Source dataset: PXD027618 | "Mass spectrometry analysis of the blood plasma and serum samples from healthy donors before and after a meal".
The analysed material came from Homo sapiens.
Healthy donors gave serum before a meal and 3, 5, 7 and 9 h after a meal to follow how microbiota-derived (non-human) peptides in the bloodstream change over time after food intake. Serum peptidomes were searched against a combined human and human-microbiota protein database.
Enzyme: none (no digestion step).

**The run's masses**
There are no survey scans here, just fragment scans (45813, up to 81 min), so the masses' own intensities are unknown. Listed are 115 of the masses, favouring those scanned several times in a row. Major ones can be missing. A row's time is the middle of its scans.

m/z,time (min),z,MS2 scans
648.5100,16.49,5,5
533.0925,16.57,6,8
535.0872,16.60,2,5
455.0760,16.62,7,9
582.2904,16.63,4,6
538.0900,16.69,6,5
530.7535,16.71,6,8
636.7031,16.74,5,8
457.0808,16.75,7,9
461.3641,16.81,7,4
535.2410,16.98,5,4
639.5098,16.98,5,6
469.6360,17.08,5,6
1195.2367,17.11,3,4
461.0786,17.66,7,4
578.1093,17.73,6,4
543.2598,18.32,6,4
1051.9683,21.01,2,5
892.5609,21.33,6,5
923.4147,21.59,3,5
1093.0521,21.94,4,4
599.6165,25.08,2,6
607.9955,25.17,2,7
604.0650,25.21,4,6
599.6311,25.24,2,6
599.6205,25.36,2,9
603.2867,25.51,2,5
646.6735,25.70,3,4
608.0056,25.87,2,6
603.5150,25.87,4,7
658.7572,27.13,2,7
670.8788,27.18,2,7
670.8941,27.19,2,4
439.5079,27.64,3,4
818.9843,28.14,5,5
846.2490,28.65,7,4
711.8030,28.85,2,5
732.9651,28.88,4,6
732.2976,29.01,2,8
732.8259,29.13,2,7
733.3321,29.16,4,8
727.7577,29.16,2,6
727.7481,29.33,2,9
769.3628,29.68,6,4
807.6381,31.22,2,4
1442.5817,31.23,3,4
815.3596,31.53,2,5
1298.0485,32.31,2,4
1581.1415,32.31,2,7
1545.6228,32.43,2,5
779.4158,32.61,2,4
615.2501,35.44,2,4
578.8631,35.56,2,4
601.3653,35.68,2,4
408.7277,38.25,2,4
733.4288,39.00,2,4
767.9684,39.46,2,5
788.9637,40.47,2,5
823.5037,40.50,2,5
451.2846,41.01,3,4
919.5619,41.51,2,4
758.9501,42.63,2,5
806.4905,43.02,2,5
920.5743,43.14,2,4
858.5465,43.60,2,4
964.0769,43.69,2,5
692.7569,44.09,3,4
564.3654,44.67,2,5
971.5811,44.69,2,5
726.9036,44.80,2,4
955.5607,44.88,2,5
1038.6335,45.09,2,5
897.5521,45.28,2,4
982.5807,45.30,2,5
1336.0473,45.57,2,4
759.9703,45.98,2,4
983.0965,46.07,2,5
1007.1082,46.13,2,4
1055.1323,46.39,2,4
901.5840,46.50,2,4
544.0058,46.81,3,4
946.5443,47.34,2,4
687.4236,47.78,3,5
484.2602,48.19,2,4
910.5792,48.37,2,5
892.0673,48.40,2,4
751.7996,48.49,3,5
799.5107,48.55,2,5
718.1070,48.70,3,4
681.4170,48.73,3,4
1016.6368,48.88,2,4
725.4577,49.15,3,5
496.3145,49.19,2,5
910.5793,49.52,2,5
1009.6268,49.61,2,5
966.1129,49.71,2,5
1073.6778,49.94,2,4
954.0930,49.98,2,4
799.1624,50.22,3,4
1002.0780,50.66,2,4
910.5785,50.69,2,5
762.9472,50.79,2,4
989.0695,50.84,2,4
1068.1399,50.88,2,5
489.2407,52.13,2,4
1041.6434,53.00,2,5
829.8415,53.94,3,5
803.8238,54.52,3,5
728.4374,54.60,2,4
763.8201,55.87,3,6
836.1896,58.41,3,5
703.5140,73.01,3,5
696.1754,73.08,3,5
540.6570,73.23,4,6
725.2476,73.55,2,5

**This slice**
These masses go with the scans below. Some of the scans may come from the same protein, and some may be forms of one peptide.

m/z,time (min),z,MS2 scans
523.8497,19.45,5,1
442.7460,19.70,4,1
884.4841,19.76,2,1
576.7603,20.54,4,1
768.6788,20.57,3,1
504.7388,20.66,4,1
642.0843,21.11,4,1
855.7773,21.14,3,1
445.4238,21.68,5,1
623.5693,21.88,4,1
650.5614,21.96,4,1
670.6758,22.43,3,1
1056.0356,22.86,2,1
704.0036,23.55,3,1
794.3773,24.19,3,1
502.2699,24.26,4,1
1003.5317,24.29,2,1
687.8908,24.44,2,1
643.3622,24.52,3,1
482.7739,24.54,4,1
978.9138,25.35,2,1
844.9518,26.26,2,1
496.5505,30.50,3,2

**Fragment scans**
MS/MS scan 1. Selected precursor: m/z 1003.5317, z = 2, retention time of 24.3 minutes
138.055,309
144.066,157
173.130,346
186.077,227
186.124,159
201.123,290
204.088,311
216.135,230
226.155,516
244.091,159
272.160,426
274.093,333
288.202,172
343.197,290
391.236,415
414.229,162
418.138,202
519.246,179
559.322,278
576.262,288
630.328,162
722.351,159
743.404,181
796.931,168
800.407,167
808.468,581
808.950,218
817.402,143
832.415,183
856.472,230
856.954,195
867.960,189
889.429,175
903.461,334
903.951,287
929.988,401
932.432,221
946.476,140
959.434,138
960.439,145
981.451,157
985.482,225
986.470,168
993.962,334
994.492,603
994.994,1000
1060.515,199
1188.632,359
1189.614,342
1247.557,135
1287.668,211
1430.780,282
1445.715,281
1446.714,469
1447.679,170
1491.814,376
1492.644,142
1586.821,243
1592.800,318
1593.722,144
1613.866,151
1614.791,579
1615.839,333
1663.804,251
Matches:
- SIAAATGFVKKDQLGKNEE [near certain, 99%]
Protein: Alpha-synuclein (SNCA, P37840)
Matched peaks:
  994.994 precursor-NH3^2+
  994.492 precursor-H2O^2+
  808.468 b16^2+
  272.160 b3
  929.988 b18^2+
  1491.814 y13
  1188.632 y10
  173.130 a2
  1189.614 b12
  903.461 y17^2+
  1592.800 y14
  201.123 b2
  343.197 b4
  576.262 y5
  903.951 y17^2+ M+1
  1430.780 b14
  1663.804 y15
  856.472 b17-H2O^2+
  932.432 y8
  1287.668 y11
  1060.515 y9
  856.954 b17-NH3^2+
  867.960 y16^2+
  832.415 y15^2+
  519.246 y4
  796.931 y14^2+
  800.407 b9-H2O
  414.229 b5
  186.124 internal GK
  244.091 internal DQ
  817.402 y7

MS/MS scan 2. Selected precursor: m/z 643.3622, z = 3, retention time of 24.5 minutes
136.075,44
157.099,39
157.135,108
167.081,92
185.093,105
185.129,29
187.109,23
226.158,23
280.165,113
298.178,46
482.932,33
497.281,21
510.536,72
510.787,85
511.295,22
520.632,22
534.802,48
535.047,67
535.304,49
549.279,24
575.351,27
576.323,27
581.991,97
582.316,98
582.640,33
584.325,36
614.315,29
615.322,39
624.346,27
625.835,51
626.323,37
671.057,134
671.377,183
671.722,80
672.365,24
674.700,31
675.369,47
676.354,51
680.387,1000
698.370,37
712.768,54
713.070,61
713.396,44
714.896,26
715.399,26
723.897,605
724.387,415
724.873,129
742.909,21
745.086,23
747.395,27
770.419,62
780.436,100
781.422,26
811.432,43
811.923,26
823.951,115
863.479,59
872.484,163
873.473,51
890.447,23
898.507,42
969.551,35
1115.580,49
Matches:
- ALPSLPVGSHAKVSSPQPR [near certain, 99%]
Protein: Gastric inhibitory polypeptide (GIP, P09681)
Matched peaks:
  723.897 y14^2+
  724.387 y14^2+ M+1
  872.484 y17^2+
  823.951 y16^2+
  280.165 internal LPS-H2O
  157.135 a2
  780.436 y15^2+
  582.316 y17^3+ M+1
  581.991 y17^3+
  770.419 y7
  863.479 y17-H2O^2+
  625.835 y12^2+
  675.369 y13^2+
  298.178 internal LPS
  898.507 y8
  584.325 y5
  969.551 y9
  582.640 y17^3+ M+2
  185.129 b2
  715.399 y14-H2O^2+ M+1
  714.896 y14-H2O^2+
  549.279 internal PVGSHA
  497.281 y4

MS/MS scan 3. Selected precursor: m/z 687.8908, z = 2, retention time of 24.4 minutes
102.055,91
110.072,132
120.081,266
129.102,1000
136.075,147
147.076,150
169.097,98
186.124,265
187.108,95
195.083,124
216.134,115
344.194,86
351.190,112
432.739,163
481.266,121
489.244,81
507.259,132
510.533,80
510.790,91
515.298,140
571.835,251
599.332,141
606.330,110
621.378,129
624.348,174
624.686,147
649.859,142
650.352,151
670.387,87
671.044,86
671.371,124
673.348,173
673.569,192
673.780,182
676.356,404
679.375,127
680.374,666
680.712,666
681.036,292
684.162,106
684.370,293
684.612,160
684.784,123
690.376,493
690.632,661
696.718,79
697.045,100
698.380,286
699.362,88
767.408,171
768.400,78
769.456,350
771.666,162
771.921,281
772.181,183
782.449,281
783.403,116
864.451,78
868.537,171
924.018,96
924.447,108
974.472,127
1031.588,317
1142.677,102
Matches:
- TGGKYVPRAVLVD [near certain, 99%]
Protein: Tubulin beta-4B chain (TUBB4B, P68371)
Matched peaks:
  769.456 y7
  1031.588 y9
  571.835 b11^2+
  868.537 y8
  136.075 immonium Y
  515.298 b10^2+
  507.259 b5
  621.378 b12^2+
  679.375 precursor-NH3^2+
  606.330 b6
  1142.677 b11
  344.194 b4
  489.244 b5-H2O

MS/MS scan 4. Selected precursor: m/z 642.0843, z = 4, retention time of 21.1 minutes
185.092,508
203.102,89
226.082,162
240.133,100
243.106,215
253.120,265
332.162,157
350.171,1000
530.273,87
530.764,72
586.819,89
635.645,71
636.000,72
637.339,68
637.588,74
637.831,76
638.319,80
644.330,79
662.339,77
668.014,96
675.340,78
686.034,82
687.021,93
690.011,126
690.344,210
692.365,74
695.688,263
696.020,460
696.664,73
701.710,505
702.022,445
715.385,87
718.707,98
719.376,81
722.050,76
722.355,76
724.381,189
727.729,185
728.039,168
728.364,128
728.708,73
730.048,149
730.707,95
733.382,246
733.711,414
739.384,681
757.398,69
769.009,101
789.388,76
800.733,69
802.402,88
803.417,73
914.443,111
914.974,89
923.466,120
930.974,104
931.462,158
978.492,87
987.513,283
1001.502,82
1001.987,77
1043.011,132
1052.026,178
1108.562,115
Matches:
- NQKESSKEKIQKSKGDDATLPSF [near certain, 99%]
Protein: Rho GTPase-activating protein 18 (ARHGAP18, Q8N392)
Matched peaks:
  350.171 y3
  739.384 b20^3+
  185.092 internal PS
  701.710 b19^3+
  253.120 y2
  243.106 b2
  1052.026 b19^2+
  226.082 b2-NH3
  931.462 b8
  332.162 y3-H2O
  1043.011 b19-H2O^2+
  1108.562 b20^2+
  914.443 b8-NH3
  668.014 b18^3+
  586.819 b10^2+
  802.402 b7
  530.273 b9^2+
  1001.502 b18^2+
  644.330 b17^3+
  1001.987 b18^2+ M+1
  637.831 precursor-NH3^4+
  637.588 precursor-H2O^4+
  803.417 b7 M+1
  800.733 b22^3+

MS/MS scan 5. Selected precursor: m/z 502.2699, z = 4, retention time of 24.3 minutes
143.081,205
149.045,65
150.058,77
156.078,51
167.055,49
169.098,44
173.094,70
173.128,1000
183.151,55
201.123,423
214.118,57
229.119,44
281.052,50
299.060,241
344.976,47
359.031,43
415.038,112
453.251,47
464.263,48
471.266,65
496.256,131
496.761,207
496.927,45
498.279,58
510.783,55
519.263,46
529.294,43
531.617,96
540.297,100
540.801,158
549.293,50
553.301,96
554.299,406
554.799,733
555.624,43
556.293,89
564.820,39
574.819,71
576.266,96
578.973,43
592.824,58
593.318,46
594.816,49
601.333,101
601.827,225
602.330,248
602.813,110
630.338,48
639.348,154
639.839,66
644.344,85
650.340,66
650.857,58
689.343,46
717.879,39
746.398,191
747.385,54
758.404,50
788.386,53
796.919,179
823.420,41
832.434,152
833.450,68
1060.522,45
Same neutral mass as scan 1, at another charge and at about the same time. Shared peaks include that scan's b2, y5, y9, y14^2+ and y15^2+.
Matches:
- SIAAATGFVKKDQLGKNEE [near certain, 99%]
Protein: Alpha-synuclein (SNCA, P37840)
Matched peaks:
  173.128 a2
  201.123 b2
  554.299 b7-H2O
  143.081 internal AA
  746.398 y13^2+
  796.919 y14^2+
  832.434 y15^2+
  531.617 y14^3+
  576.266 y5
  644.344 y11^2+
  173.094 internal AT
  650.340 b13-H2O^2+
  650.857 b13-NH3^2+
  214.118 internal AAA
  788.386 y14-NH3^2+
  594.816 y10^2+
  689.343 y6
  1060.522 y9
  578.973 y16^3+
  529.294 b11-NH3^2+
  823.420 y15-H2O^2+
  717.879 y12^2+

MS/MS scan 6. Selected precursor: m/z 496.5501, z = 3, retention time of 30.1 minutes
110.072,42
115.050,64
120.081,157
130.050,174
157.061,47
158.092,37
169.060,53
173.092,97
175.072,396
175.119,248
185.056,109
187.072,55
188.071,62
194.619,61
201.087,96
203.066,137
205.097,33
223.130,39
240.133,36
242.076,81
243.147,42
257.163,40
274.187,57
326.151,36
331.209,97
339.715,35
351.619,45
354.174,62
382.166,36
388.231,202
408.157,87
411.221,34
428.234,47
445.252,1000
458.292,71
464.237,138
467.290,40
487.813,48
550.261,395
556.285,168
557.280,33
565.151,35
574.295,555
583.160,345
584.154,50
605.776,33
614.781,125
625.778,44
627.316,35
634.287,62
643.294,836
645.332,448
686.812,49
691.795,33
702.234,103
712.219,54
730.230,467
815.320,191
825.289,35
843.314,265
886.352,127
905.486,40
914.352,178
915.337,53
Matches:
- NGAGEDNQQENKPS [very likely, 90%]
Protein: Zinc finger protein 532 (ZNF532, Q9HCE3)
Matched peaks:
  445.252 y4
  643.294 b12^2+
  574.295 y5
  914.352 b9
  556.285 y5-H2O
  464.237 y8-NH3^2+
  614.781 y11-NH3^2+
  331.209 y3
  634.287 b12-H2O^2+
  428.234 y4-NH3
  223.130 y4^2+
  691.795 b13^2+
  557.280 y5-NH3

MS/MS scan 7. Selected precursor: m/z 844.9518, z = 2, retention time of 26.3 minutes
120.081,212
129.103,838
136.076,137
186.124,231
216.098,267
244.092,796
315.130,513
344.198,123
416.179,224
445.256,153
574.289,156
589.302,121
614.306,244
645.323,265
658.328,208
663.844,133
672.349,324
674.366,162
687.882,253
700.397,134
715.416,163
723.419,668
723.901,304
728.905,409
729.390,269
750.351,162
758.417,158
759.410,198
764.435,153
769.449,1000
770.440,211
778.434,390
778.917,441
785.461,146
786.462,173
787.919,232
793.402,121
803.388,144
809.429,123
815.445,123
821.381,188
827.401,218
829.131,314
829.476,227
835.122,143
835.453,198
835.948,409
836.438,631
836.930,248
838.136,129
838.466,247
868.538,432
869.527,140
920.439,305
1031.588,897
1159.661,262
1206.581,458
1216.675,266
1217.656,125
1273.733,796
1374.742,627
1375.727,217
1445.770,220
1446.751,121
Compared with scan 3, the neutral mass is about 314.12 Da heavier. Recurring here: that scan's y7, y8 and y9. Shifted by that mass, divided by the ion's charge: scan 3's b4 to 658.328 (b7 here), b5 to 821.381 (b8 here), b6 to 920.439 (b9 here), b10^2+ to 672.349 (b13^2+ here), b11^2+ to 728.905 (b14^2+ here).
Matches:
- NEATGGKYVPRAVLVD [near certain, 99%]
Protein: Tubulin beta-4B chain (TUBB4B, P68371)
Matched peaks:
  769.449 y7
  1031.588 y9
  244.092 b2
  1273.733 y12
  723.419 y14^2+
  836.438 precursor-NH3^2+
  1374.742 y13
  315.130 b3
  778.917 y15-H2O^2+
  868.538 y8
  728.905 b14^2+
  835.948 precursor-H2O^2+
  778.434 b15^2+
  672.349 b13^2+
  920.439 b9
  216.098 a2
  1216.675 y11
  1159.661 y10
  687.882 y13^2+
  836.930 precursor-NH3^2+ M+1
  614.306 b12-NH3^2+
  787.919 y15^2+
  186.124 internal GK
  416.179 b4
  1445.770 y14
  1375.727 y13 M+1
  770.440 y7 M+1
  658.328 b7
  821.381 b8
  445.256 y4
  803.388 b8-H2O
  869.527 y8 M+1
  136.076 immonium Y
  663.844 b13-NH3^2+
  344.198 internal TGGK
  1446.751 y14 M+1

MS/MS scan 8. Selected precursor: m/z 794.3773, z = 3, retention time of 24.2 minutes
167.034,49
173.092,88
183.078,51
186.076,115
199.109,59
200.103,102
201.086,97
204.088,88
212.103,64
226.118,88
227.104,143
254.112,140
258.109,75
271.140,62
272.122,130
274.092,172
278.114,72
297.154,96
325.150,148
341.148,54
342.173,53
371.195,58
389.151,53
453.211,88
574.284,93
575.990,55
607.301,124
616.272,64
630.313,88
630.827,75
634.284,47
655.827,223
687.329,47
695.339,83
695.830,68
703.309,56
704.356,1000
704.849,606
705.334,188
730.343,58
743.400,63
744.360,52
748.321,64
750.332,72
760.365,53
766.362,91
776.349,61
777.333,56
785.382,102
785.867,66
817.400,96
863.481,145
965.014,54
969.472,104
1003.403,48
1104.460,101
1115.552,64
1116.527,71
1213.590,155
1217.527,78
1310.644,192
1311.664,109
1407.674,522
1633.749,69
Matches:
- EAAAQYNPEPPPPRTHYSNIE [very likely, 90%]
Protein: Calpain small subunit 1 (CAPNS1, P04632)
Matched peaks:
  704.356 y12^2+
  704.849 y12^2+ M+1
  1407.674 y12
  655.827 y11^2+
  1310.644 y11
  1213.590 y10
  325.150 b4-H2O
  227.104 internal PE
  254.112 b3-H2O
  272.122 b3
  607.301 y10^2+
  1311.664 y11 M+1
  200.103 internal AQ
  201.086 b2
  817.400 y14^2+
  173.092 a2
  453.211 b5-H2O
  695.339 y12-H2O^2+
  278.114 internal YN
  1116.527 y9
  695.830 y12-NH3^2+
  748.321 b7
  616.272 b6-H2O
  212.103 internal NP
  271.140 internal AAQ
  199.109 internal PE-CO
  341.148 internal NPE
  760.365 y13-NH3^2+
  342.173 internal AAAQ
  183.078 b2-H2O
  634.284 b6

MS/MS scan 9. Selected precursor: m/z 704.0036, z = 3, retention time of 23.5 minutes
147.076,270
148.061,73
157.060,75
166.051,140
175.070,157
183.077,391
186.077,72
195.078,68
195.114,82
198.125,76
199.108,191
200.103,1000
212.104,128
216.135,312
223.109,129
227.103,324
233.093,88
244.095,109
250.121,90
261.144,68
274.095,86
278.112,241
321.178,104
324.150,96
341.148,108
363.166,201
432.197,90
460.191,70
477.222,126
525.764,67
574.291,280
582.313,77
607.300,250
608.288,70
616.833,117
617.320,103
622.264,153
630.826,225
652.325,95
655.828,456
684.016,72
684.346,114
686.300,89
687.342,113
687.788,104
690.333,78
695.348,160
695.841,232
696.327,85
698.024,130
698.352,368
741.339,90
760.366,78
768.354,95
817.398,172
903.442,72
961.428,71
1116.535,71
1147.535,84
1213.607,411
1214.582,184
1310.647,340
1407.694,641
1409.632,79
Relative to scan 8, this peptide measures about 271.12 Da lighter. Recurring here: that scan's y9, y10, y10^2+, y11, y11^2+, y12 and y14^2+. Shifted by that mass: that scan's b6 to 363.166 (b3 here).
Matches:
- AQYNPEPPPPRTHYSNIE [near certain, 99%]
Protein: Calpain small subunit 1 (CAPNS1, P04632)
Matched peaks:
  200.103 b2
  1407.694 y12
  655.828 y11^2+
  1213.607 y10
  183.077 b2-NH3
  1310.647 y11
  227.103 internal PE
  607.300 y10^2+
  278.112 internal YN
  695.841 y12-NH3^2+
  363.166 b3
  199.108 internal PE-CO
  817.398 y14^2+
  695.348 y12-H2O^2+
  212.104 internal NP
  341.148 internal NPE
  324.150 internal PEP
  432.197 y7^2+
  250.121 internal YN-CO
  195.114 internal PP
  760.366 y13-NH3^2+
  148.061 y1
  1116.535 y9
  261.144 y2

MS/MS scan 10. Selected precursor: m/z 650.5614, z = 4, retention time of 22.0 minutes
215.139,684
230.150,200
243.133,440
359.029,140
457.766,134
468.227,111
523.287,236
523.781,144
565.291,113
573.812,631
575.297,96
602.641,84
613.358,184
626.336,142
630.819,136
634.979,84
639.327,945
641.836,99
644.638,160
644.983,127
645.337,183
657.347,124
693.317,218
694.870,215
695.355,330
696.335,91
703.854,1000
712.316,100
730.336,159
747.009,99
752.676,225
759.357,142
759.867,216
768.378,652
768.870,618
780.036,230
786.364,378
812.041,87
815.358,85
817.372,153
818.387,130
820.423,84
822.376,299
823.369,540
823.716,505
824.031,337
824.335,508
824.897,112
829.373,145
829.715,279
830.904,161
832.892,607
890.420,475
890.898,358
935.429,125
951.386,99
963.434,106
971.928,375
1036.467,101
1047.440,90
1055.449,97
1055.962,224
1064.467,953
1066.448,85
Matches:
- IETKGQYDEEEMTMQQAKRRQ [near certain, 99%]
Protein: Desmoglein-3 (DSG3, P32926)
Matched peaks:
  703.854 y11^2+
  1064.467 b9
  639.327 y10^2+
  215.139 a2
  768.378 y12^2+
  573.812 y9^2+
  768.870 y12^2+ M+1
  832.892 y13^2+
  890.420 y14^2+
  243.133 b2
  786.364 y19^3+
  971.928 y15^2+
  695.355 y11-NH3^2+
  829.715 y20^3+ M+1
  523.287 y8^2+
  752.676 y18^3+
  1055.962 y17-NH3^2+
  759.867 y12-NH3^2+
  694.870 y11-H2O^2+
  230.150 y3^2+
  829.373 y20^3+
  523.781 y8^2+ M+1
  759.357 y12-H2O^2+
  630.819 y10-NH3^2+
  457.766 y7^2+
  818.387 b20^3+
  935.429 b8
  657.347 b6
  565.291 y9-NH3^2+
  468.227 b8^2+
  963.434 y15-NH3^2+
  1055.449 y17-H2O^2+
  1047.440 b9-NH3
  820.423 b7

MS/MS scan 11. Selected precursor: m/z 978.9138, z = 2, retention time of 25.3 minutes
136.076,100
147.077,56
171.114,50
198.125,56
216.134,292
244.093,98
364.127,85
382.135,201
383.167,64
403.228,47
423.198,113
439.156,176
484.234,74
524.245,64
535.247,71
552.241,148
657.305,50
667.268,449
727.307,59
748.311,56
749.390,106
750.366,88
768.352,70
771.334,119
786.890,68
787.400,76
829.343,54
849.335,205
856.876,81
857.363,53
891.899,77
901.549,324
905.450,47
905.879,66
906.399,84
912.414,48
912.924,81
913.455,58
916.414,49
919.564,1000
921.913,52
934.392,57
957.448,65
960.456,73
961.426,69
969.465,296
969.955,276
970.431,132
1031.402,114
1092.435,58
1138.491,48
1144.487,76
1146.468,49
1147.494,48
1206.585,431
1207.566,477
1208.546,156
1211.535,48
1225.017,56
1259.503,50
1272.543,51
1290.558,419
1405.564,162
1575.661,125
Matches:
- DEHGIDPTGTYHGDSDLQ [near certain, 99%]
Protein: Tubulin beta-4B chain (TUBB4B, P68371) (or a close relative)
Matched peaks:
  667.268 b6
  1290.558 y12
  849.335 b16^2+
  382.135 b3
  439.156 b4
  1405.564 y13
  552.241 b5
  771.334 y7
  423.198 internal HGID
  136.076 immonium Y
  364.127 b3-H2O
  856.876 y16^2+
  905.879 b17^2+
  524.245 a5
  934.392 y8
  748.311 b14^2+
  147.077 y1
  1272.543 y12-H2O
  657.305 internal PTGTYH

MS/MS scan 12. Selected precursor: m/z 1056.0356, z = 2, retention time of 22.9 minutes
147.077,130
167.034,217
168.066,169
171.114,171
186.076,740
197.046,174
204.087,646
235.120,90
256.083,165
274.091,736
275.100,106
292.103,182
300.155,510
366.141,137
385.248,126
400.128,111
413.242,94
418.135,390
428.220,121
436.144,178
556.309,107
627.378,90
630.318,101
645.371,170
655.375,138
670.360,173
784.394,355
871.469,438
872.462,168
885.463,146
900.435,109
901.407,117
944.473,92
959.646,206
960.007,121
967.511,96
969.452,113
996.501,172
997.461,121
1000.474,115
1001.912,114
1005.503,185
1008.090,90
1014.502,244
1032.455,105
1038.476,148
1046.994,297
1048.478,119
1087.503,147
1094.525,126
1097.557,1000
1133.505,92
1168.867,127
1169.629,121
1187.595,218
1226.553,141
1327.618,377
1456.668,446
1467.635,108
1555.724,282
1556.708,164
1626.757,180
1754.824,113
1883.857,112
Matches:
- KVEQAVETEPEPELRQQT [near certain, 99%]
Protein: Apolipoprotein E (APOE, P02649)
Matched peaks:
  1097.557 y9
  300.155 internal AVE
  1456.668 y12
  871.469 y7
  1327.618 y11
  784.394 b7
  1046.994 precursor-H2O^2+
  1555.724 y13
  1014.502 b9
  1626.757 y14
  996.501 b17^2+
  645.371 y5
  872.462 y7 M+1
  1556.708 y13 M+1
  885.463 b8
  1226.553 y10
  655.375 b6
  1094.525 b10-NH3
  997.461 b9-NH3
  1000.474 y8
  1754.824 y15
  1883.857 y16
  556.309 b5
  627.378 y5-H2O

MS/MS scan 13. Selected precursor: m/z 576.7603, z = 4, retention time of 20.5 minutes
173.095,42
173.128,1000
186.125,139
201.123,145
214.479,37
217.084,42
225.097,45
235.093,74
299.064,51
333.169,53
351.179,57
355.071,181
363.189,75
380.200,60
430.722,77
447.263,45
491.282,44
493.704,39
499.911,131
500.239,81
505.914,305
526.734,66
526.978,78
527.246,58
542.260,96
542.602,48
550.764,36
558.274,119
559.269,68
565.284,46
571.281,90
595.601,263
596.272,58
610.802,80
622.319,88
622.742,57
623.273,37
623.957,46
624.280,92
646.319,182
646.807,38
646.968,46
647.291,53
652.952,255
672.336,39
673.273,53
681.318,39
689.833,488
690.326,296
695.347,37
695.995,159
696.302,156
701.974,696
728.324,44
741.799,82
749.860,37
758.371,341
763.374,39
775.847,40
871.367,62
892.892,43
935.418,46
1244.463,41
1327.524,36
Matches:
- SIFGDHRDEEEETHMKKSE [near certain, 99%]
Protein: Drebrin (DBN1, Q16643)
Matched peaks:
  173.128 a2
  701.974 y17^3+
  595.601 y14^3+
  652.952 y16^3+
  201.123 b2
  624.280 y10^2+
  622.319 y5
  526.978 y17^4+ M+1
  430.722 y7^2+
  363.189 y3
  235.093 y2
  526.734 y17^4+
  380.200 y6^2+
  491.282 y4
  892.892 y14^2+
  173.095 y3-H2O^2+
  217.084 y2-H2O
  550.764 y9-H2O^2+

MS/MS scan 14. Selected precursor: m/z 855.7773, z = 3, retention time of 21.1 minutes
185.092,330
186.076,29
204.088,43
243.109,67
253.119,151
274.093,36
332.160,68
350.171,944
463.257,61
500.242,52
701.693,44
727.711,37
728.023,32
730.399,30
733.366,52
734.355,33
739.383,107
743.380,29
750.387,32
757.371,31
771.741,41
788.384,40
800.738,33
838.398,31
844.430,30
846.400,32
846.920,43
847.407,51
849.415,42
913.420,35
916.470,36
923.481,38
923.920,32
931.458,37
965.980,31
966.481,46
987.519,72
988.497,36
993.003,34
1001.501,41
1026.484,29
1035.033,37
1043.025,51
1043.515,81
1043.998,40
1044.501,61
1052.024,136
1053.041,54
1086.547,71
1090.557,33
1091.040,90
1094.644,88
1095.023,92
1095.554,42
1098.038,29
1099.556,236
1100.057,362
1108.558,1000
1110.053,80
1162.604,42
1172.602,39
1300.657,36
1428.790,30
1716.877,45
The same neutral mass as scan 4, at another charge and at about the same time. The peaks in common include scan 4's b2, b8, b18^2+, b19^2+, b20^2+, y2 and y3.
Matches:
- NQKESSKEKIQKSKGDDATLPSF [near certain, 99%]
Protein: Rho GTPase-activating protein 18 (ARHGAP18, Q8N392)
Matched peaks:
  1108.558 b20^2+
  350.171 y3
  1100.057 b20-NH3^2+
  185.092 internal PS
  1099.556 b20-H2O^2+
  253.119 y2
  1052.024 b19^2+
  1043.515 b19-NH3^2+
  332.160 y3-H2O
  243.109 b2
  463.257 y4
  500.242 b4
  847.407 y8-H2O
  1043.025 b19-H2O^2+
  966.481 b17^2+ M+1
  1001.501 b18^2+
  1172.602 b10
  931.458 b8
  1300.657 b11
  913.420 b8-H2O
  993.003 b18-NH3^2+
  750.387 y7
  965.980 b17^2+
  1428.790 b12
  1098.038 y20^2+

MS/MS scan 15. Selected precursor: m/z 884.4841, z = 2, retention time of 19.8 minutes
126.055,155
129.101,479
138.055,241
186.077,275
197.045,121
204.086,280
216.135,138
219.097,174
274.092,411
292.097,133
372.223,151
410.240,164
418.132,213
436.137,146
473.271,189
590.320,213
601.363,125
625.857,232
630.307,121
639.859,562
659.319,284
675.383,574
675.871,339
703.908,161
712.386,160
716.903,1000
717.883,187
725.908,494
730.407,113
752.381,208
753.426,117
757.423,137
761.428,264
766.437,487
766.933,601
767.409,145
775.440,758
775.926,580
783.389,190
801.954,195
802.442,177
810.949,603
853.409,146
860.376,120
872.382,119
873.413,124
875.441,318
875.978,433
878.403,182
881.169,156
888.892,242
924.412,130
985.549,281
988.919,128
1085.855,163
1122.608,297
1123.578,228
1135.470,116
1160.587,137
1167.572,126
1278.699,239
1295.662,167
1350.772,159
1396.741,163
Matches:
- VGSKTKEGVVHGVATVAE [near certain, 99%]
Protein: Alpha-synuclein (SNCA, P37840)
Matched peaks:
  716.903 b15-H2O^2+
  775.440 b16^2+
  810.949 b17^2+
  766.933 b16-NH3^2+
  675.383 b14^2+
  639.859 b13^2+
  725.908 b15^2+
  766.437 b16-H2O^2+
  129.101 a2
  875.978 precursor-NH3^2+
  875.441 precursor-H2O^2+
  1122.608 b11
  985.549 b10
  1278.699 b13
  590.320 b12^2+
  801.954 b17-H2O^2+
  783.389 y8
  473.271 b5
  802.442 b17-NH3^2+
  219.097 y2
  1295.662 y13
  1396.741 y14
  712.386 b7-H2O
  372.223 b4
  216.135 a3
  1167.572 y12
  601.363 b6
  730.407 b7

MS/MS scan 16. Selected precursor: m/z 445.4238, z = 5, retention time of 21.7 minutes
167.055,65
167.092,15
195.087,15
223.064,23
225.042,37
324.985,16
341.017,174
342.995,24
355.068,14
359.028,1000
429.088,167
Matches:
- GHVELEEELLDGGLRELWE [toss-up, 60%]
Protein: m7GpppN-mRNA hydrolase NUDT17 (NUDT17, P0C025), if the peptide is right
Matched peaks:
  195.087 b2
  167.092 a2

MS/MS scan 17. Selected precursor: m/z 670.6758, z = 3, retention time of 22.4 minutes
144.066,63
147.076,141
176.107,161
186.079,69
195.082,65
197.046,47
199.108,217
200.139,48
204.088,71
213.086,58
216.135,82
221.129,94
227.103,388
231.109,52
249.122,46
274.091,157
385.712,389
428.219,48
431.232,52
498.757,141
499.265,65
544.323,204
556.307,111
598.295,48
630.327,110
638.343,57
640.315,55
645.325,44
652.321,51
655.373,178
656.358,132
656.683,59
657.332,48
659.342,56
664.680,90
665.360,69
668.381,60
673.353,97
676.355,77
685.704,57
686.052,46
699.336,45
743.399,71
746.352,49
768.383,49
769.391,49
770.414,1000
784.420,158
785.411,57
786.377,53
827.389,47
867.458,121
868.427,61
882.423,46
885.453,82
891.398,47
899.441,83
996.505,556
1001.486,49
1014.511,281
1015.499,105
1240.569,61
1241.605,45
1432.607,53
Against scan 12, this peptide measures about 101.05 Da lighter. Shared peaks include scan 12's b5, b6, b8 and b9. Shifted by that mass: that scan's y5 to 544.323 (y4 here), y7 to 770.414 (y6 here), y8 to 899.441 (y7 here), y9 to 996.505 (y8 here).
Matches:
- KVEQAVETEPEPELRQQ [near certain, 99%]
Protein: Apolipoprotein E (APOE, P02649)
Matched peaks:
  770.414 y6
  996.505 y8
  385.712 y6^2+
  227.103 internal EP
  1014.511 b9
  199.108 internal EP-CO
  544.323 y4
  655.373 b6
  784.420 b7
  147.076 y1
  498.757 y8^2+
  656.358 y5-NH3
  867.458 b8-H2O
  556.307 b5
  1015.499 b9 M+1
  673.353 y5
  664.680 precursor-H2O^3+
  899.441 y7
  885.453 b8
  499.265 y8^2+ M+1
  1240.569 b11
  868.427 b15^2+
  785.411 b7 M+1
  638.343 b6-NH3
  431.232 y3
  827.389 y14^2+
  882.423 y7-NH3

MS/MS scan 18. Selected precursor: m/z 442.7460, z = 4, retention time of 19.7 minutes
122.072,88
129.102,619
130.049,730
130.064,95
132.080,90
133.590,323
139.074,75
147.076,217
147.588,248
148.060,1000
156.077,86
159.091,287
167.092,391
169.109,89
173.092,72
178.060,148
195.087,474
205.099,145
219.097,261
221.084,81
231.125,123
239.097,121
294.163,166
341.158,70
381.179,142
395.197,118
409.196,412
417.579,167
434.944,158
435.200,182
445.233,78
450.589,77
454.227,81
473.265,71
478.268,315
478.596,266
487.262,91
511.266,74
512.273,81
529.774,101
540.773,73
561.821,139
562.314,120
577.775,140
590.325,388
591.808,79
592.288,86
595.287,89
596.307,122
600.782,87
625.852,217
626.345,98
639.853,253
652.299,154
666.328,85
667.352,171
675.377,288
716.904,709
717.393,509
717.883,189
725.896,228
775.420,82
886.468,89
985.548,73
The same neutral mass as scan 15, in a different charge state and at about the same time. The peaks in common include that scan's b5, b10, b12^2+, b13^2+, b14^2+, b15^2+ and y2.
Matches:
- VGSKTKEGVVHGVATVAE [near certain, 99%]
Protein: Alpha-synuclein (SNCA, P37840)
Matched peaks:
  148.060 y1
  130.049 y1-H2O
  716.904 b15-H2O^2+
  129.102 a2
  717.393 b15-NH3^2+
  195.087 internal HG
  167.092 internal HG-CO
  590.325 b12^2+
  675.377 b14^2+
  219.097 y2
  639.853 b13^2+
  725.896 b15^2+
  717.883 b15-NH3^2+ M+1
  561.821 b11^2+
  562.314 b11^2+ M+1
  886.468 b9
  775.420 b16^2+
  450.589 b14^3+
  985.548 b10
  173.092 internal AT
  473.265 b5

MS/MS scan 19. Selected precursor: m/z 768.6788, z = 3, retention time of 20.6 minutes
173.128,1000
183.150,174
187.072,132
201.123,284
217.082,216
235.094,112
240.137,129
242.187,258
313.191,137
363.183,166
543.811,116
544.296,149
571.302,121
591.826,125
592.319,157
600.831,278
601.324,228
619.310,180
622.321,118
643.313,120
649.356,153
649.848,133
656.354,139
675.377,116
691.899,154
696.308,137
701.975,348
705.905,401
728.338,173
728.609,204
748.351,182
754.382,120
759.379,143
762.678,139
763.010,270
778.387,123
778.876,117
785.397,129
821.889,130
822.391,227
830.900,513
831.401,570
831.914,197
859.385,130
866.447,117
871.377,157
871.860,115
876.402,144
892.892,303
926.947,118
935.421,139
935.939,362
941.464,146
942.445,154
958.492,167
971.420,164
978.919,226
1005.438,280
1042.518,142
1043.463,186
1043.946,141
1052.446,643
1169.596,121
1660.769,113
The same neutral mass as scan 13, in a different charge state and at about the same time. The peaks in common include scan 13's b2, y2, y3, y5, y14^2+ and y17^3+.
Matches:
- SIFGDHRDEEEETHMKKSE [very likely, 90%]
Protein: Drebrin (DBN1, Q16643)
Matched peaks:
  173.128 a2
  1052.446 y17^2+
  701.975 y17^3+
  892.892 y14^2+
  201.123 b2
  763.010 precursor-H2O^3+ M+1
  978.919 y16^2+
  217.082 y2-H2O
  363.183 y3
  971.420 b16^2+
  759.379 y6
  1043.946 y17-NH3^2+
  762.678 precursor-H2O^3+
  622.321 y5
  235.094 y2

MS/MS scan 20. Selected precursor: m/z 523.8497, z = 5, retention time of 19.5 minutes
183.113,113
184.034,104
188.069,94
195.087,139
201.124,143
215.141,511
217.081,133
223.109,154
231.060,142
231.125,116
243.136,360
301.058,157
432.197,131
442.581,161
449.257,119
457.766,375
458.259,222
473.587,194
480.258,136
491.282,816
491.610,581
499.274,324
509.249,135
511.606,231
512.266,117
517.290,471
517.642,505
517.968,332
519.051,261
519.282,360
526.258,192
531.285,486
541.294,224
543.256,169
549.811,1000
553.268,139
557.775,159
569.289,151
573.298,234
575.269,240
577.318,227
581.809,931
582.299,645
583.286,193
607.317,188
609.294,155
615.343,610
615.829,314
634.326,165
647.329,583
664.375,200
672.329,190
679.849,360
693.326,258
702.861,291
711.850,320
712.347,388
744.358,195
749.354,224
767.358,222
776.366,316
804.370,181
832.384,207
Relative to scan 10, this peptide measures about 16.00 Da heavier. Recurring here: that scan's b2 and y7^2+. Moved by the same mass, divided by the ion's charge: scan 10's y8^2+ to 531.285, y9^2+ to 581.809, y10^2+ to 647.329, y11^2+ to 711.850, y12^2+ to 776.366.
Matches:
- IETKGQYDEEEMTM(+15.99)QQAKRRQ [very likely, 90%]
Protein: Desmoglein-3 (DSG3, P32926)
Matched peaks:
  549.811 y9-CH4SO^2+
  581.809 y9^2+
  647.329 y10^2+
  215.141 a2
  531.285 y8^2+
  712.347 y11^2+ M+1
  457.766 y7^2+
  243.136 b2
  679.849 y11-CH4SO^2+
  711.850 y11^2+
  776.366 y12^2+
  573.298 y9-NH3^2+
  458.259 y7^2+ M+1
  832.384 y13-NH3^2+
  449.257 y7-NH3^2+
  512.266 b5-NH3

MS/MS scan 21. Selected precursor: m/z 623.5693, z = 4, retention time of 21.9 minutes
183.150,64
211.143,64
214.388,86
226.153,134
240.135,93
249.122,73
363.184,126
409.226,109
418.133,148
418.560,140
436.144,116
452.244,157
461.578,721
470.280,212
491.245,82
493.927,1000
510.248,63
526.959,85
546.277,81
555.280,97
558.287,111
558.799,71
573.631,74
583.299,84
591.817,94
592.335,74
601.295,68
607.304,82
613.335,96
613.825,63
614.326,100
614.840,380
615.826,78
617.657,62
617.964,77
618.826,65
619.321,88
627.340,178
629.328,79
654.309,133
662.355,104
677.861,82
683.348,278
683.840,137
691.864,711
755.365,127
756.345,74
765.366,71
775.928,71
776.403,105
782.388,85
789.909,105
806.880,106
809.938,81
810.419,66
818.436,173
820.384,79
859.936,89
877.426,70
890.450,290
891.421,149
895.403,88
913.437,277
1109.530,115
Matches:
- RLRLREDENAEPVGTTYQKTD [near certain, 99%]
Protein: Drebrin (DBN1, Q16643)
Matched peaks:
  493.927 b12^3+
  461.578 b11^3+
  691.864 b11^2+
  683.348 b11-NH3^2+
  913.437 y8
  470.280 b7^2+
  627.340 b10^2+
  818.436 b14^2+
  418.560 b10^3+
  683.840 b11-NH3^2+ M+1
  654.309 y5
  755.365 y6
  363.184 y3
  1109.530 y10
  789.909 b13^2+
  555.280 y10^2+
  613.335 b16^3+
  591.817 b9^2+
  859.936 b15-H2O^2+
  895.403 y8-H2O
  619.321 precursor-NH3^4+
  526.959 b13^3+
  583.299 b9-NH3^2+
  491.245 y4
  546.277 y10-H2O^2+
  809.938 b14-NH3^2+
  618.826 b10-NH3^2+

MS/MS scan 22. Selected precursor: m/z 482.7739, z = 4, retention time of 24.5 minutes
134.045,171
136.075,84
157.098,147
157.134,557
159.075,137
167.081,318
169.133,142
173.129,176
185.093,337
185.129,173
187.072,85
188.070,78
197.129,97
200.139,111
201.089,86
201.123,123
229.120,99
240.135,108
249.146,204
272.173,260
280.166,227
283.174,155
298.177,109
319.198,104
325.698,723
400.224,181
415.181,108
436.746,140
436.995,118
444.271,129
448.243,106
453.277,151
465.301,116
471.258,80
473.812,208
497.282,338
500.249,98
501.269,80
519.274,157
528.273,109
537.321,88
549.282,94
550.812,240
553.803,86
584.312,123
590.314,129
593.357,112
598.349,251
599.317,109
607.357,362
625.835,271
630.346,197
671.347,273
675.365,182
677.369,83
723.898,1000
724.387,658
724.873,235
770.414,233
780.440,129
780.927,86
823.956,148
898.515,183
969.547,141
Same neutral mass as scan 2, in a different charge state and at about the same time. Shared peaks include that scan's y7, y8, y9, y12^2+, y13^2+, y14^2+, y15^2+ and y16^2+.
Matches:
- ALPSLPVGSHAKVSSPQPR [near certain, 99%]
Protein: Gastric inhibitory polypeptide (GIP, P09681)
Matched peaks:
  723.898 y14^2+
  157.134 a2
  497.282 y4
  671.347 y6
  625.835 y12^2+
  272.173 y2
  770.414 y7
  280.166 internal LPS-H2O
  249.146 y4^2+
  898.515 y8
  675.365 y13^2+
  400.224 y3
  185.129 b2
  823.956 y16^2+
  969.547 y9
  436.746 y17^4+
  780.440 y15^2+
  584.312 y5
  436.995 y17^4+ M+1
  298.177 internal LPS
  549.282 internal PVGSHA
  553.803 y10^2+
  471.258 b10-H2O^2+
Likely interfering peptide: VEGEIAEEAAEKAT [z=3] - b2 229.120, y3 319.198, b4 415.181, y4 448.243, y5 519.274, b5 528.273, y6 590.314

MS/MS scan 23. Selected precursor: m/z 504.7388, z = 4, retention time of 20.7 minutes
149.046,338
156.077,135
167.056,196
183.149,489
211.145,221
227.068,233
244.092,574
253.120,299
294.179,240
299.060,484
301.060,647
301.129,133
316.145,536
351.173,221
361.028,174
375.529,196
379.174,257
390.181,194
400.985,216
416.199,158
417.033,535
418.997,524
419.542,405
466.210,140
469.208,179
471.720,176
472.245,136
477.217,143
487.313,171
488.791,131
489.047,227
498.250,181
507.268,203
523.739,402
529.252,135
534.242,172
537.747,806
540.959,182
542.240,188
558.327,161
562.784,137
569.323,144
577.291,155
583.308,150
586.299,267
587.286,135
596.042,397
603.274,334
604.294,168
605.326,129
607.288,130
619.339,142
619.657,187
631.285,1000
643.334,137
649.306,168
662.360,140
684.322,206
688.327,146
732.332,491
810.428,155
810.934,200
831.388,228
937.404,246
Matches:
- DQLDHRGDHPLTPGSHYA [near certain, 99%]
Protein: Calcium release-activated calcium channel protein 1 (ORAI1, Q96D31)
Matched peaks:
  631.285 y6
  537.747 b9^2+
  244.092 b2
  316.145 y6^2+
  732.332 y7
  253.120 y2
  379.174 internal PGSH
  937.404 b8
  227.068 b2-NH3
  684.322 b12-H2O^2+
  390.181 y3
  542.240 internal PGSHY
  469.208 b8^2+
  471.720 y9^2+
  534.242 y5
  477.217 y4
  466.210 internal DHRG

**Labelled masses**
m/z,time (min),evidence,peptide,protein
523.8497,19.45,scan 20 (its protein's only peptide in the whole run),IETKGQYDEEEMTM(+15.99)QQAKRRQ,DSG3 (rests on one peptide)
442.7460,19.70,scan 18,VGSKTKEGVVHGVATVAE,SNCA
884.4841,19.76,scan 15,VGSKTKEGVVHGVATVAE,SNCA
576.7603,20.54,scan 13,SIFGDHRDEEEETHMKKSE,DBN1
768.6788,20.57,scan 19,SIFGDHRDEEEETHMKKSE,DBN1
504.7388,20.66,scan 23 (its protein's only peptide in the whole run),DQLDHRGDHPLTPGSHYA,ORAI1 (rests on one peptide)
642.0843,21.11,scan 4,NQKESSKEKIQKSKGDDATLPSF,ARHGAP18
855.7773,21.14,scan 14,NQKESSKEKIQKSKGDDATLPSF,ARHGAP18
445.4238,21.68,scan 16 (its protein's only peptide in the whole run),GHVELEEELLDGGLRELWE (uncertain),"NUDT17, if the peptide is right (rests on one peptide)"
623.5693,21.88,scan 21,RLRLREDENAEPVGTTYQKTD,DBN1
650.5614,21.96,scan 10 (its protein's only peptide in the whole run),IETKGQYDEEEMTMQQAKRRQ,DSG3 (rests on one peptide)
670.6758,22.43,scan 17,KVEQAVETEPEPELRQQ,APOE
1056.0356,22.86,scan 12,KVEQAVETEPEPELRQQT,APOE
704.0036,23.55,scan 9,AQYNPEPPPPRTHYSNIE,CAPNS1
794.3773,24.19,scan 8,EAAAQYNPEPPPPRTHYSNIE,CAPNS1
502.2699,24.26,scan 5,SIAAATGFVKKDQLGKNEE,SNCA
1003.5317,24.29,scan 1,SIAAATGFVKKDQLGKNEE,SNCA
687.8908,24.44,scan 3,TGGKYVPRAVLVD,TUBB4B
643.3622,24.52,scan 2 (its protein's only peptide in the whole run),ALPSLPVGSHAKVSSPQPR,GIP (rests on one peptide)
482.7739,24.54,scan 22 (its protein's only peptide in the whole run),ALPSLPVGSHAKVSSPQPR,GIP (rests on one peptide)
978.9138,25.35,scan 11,DEHGIDPTGTYHGDSDLQ,TUBB4B (or a close relative)
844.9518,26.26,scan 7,NEATGGKYVPRAVLVD,TUBB4B
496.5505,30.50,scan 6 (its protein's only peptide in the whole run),NGAGEDNQQENKPS,ZNF532 (rests on one peptide)

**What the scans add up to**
- Scans 1, 5, 15 and 18: 2 peptides of Alpha-synuclein (SNCA, P37840). These scans cover residues 40-57 and 87-105 of its 140 residues.
- Scans 3, 7 and 11: 3 peptides of Tubulin beta-4B chain (TUBB4B, P68371). These scans cover residues 26-43 and 52-67 of its 445 residues. 1 of the peptides could also come from a close relative.
- Scans 8 and 9: 2 peptides of Calpain small subunit 1 (CAPNS1, P04632). These scans cover residues 71-91 of its 268 residues.
- Scans 12 and 17: 2 peptides of Apolipoprotein E (APOE, P02649). These scans cover residues 19-36 of its 317 residues.
- Scans 13, 19 and 21: 2 peptides of Drebrin (DBN1, Q16643). These scans cover residues 147-167 and 255-273 of its 649 residues.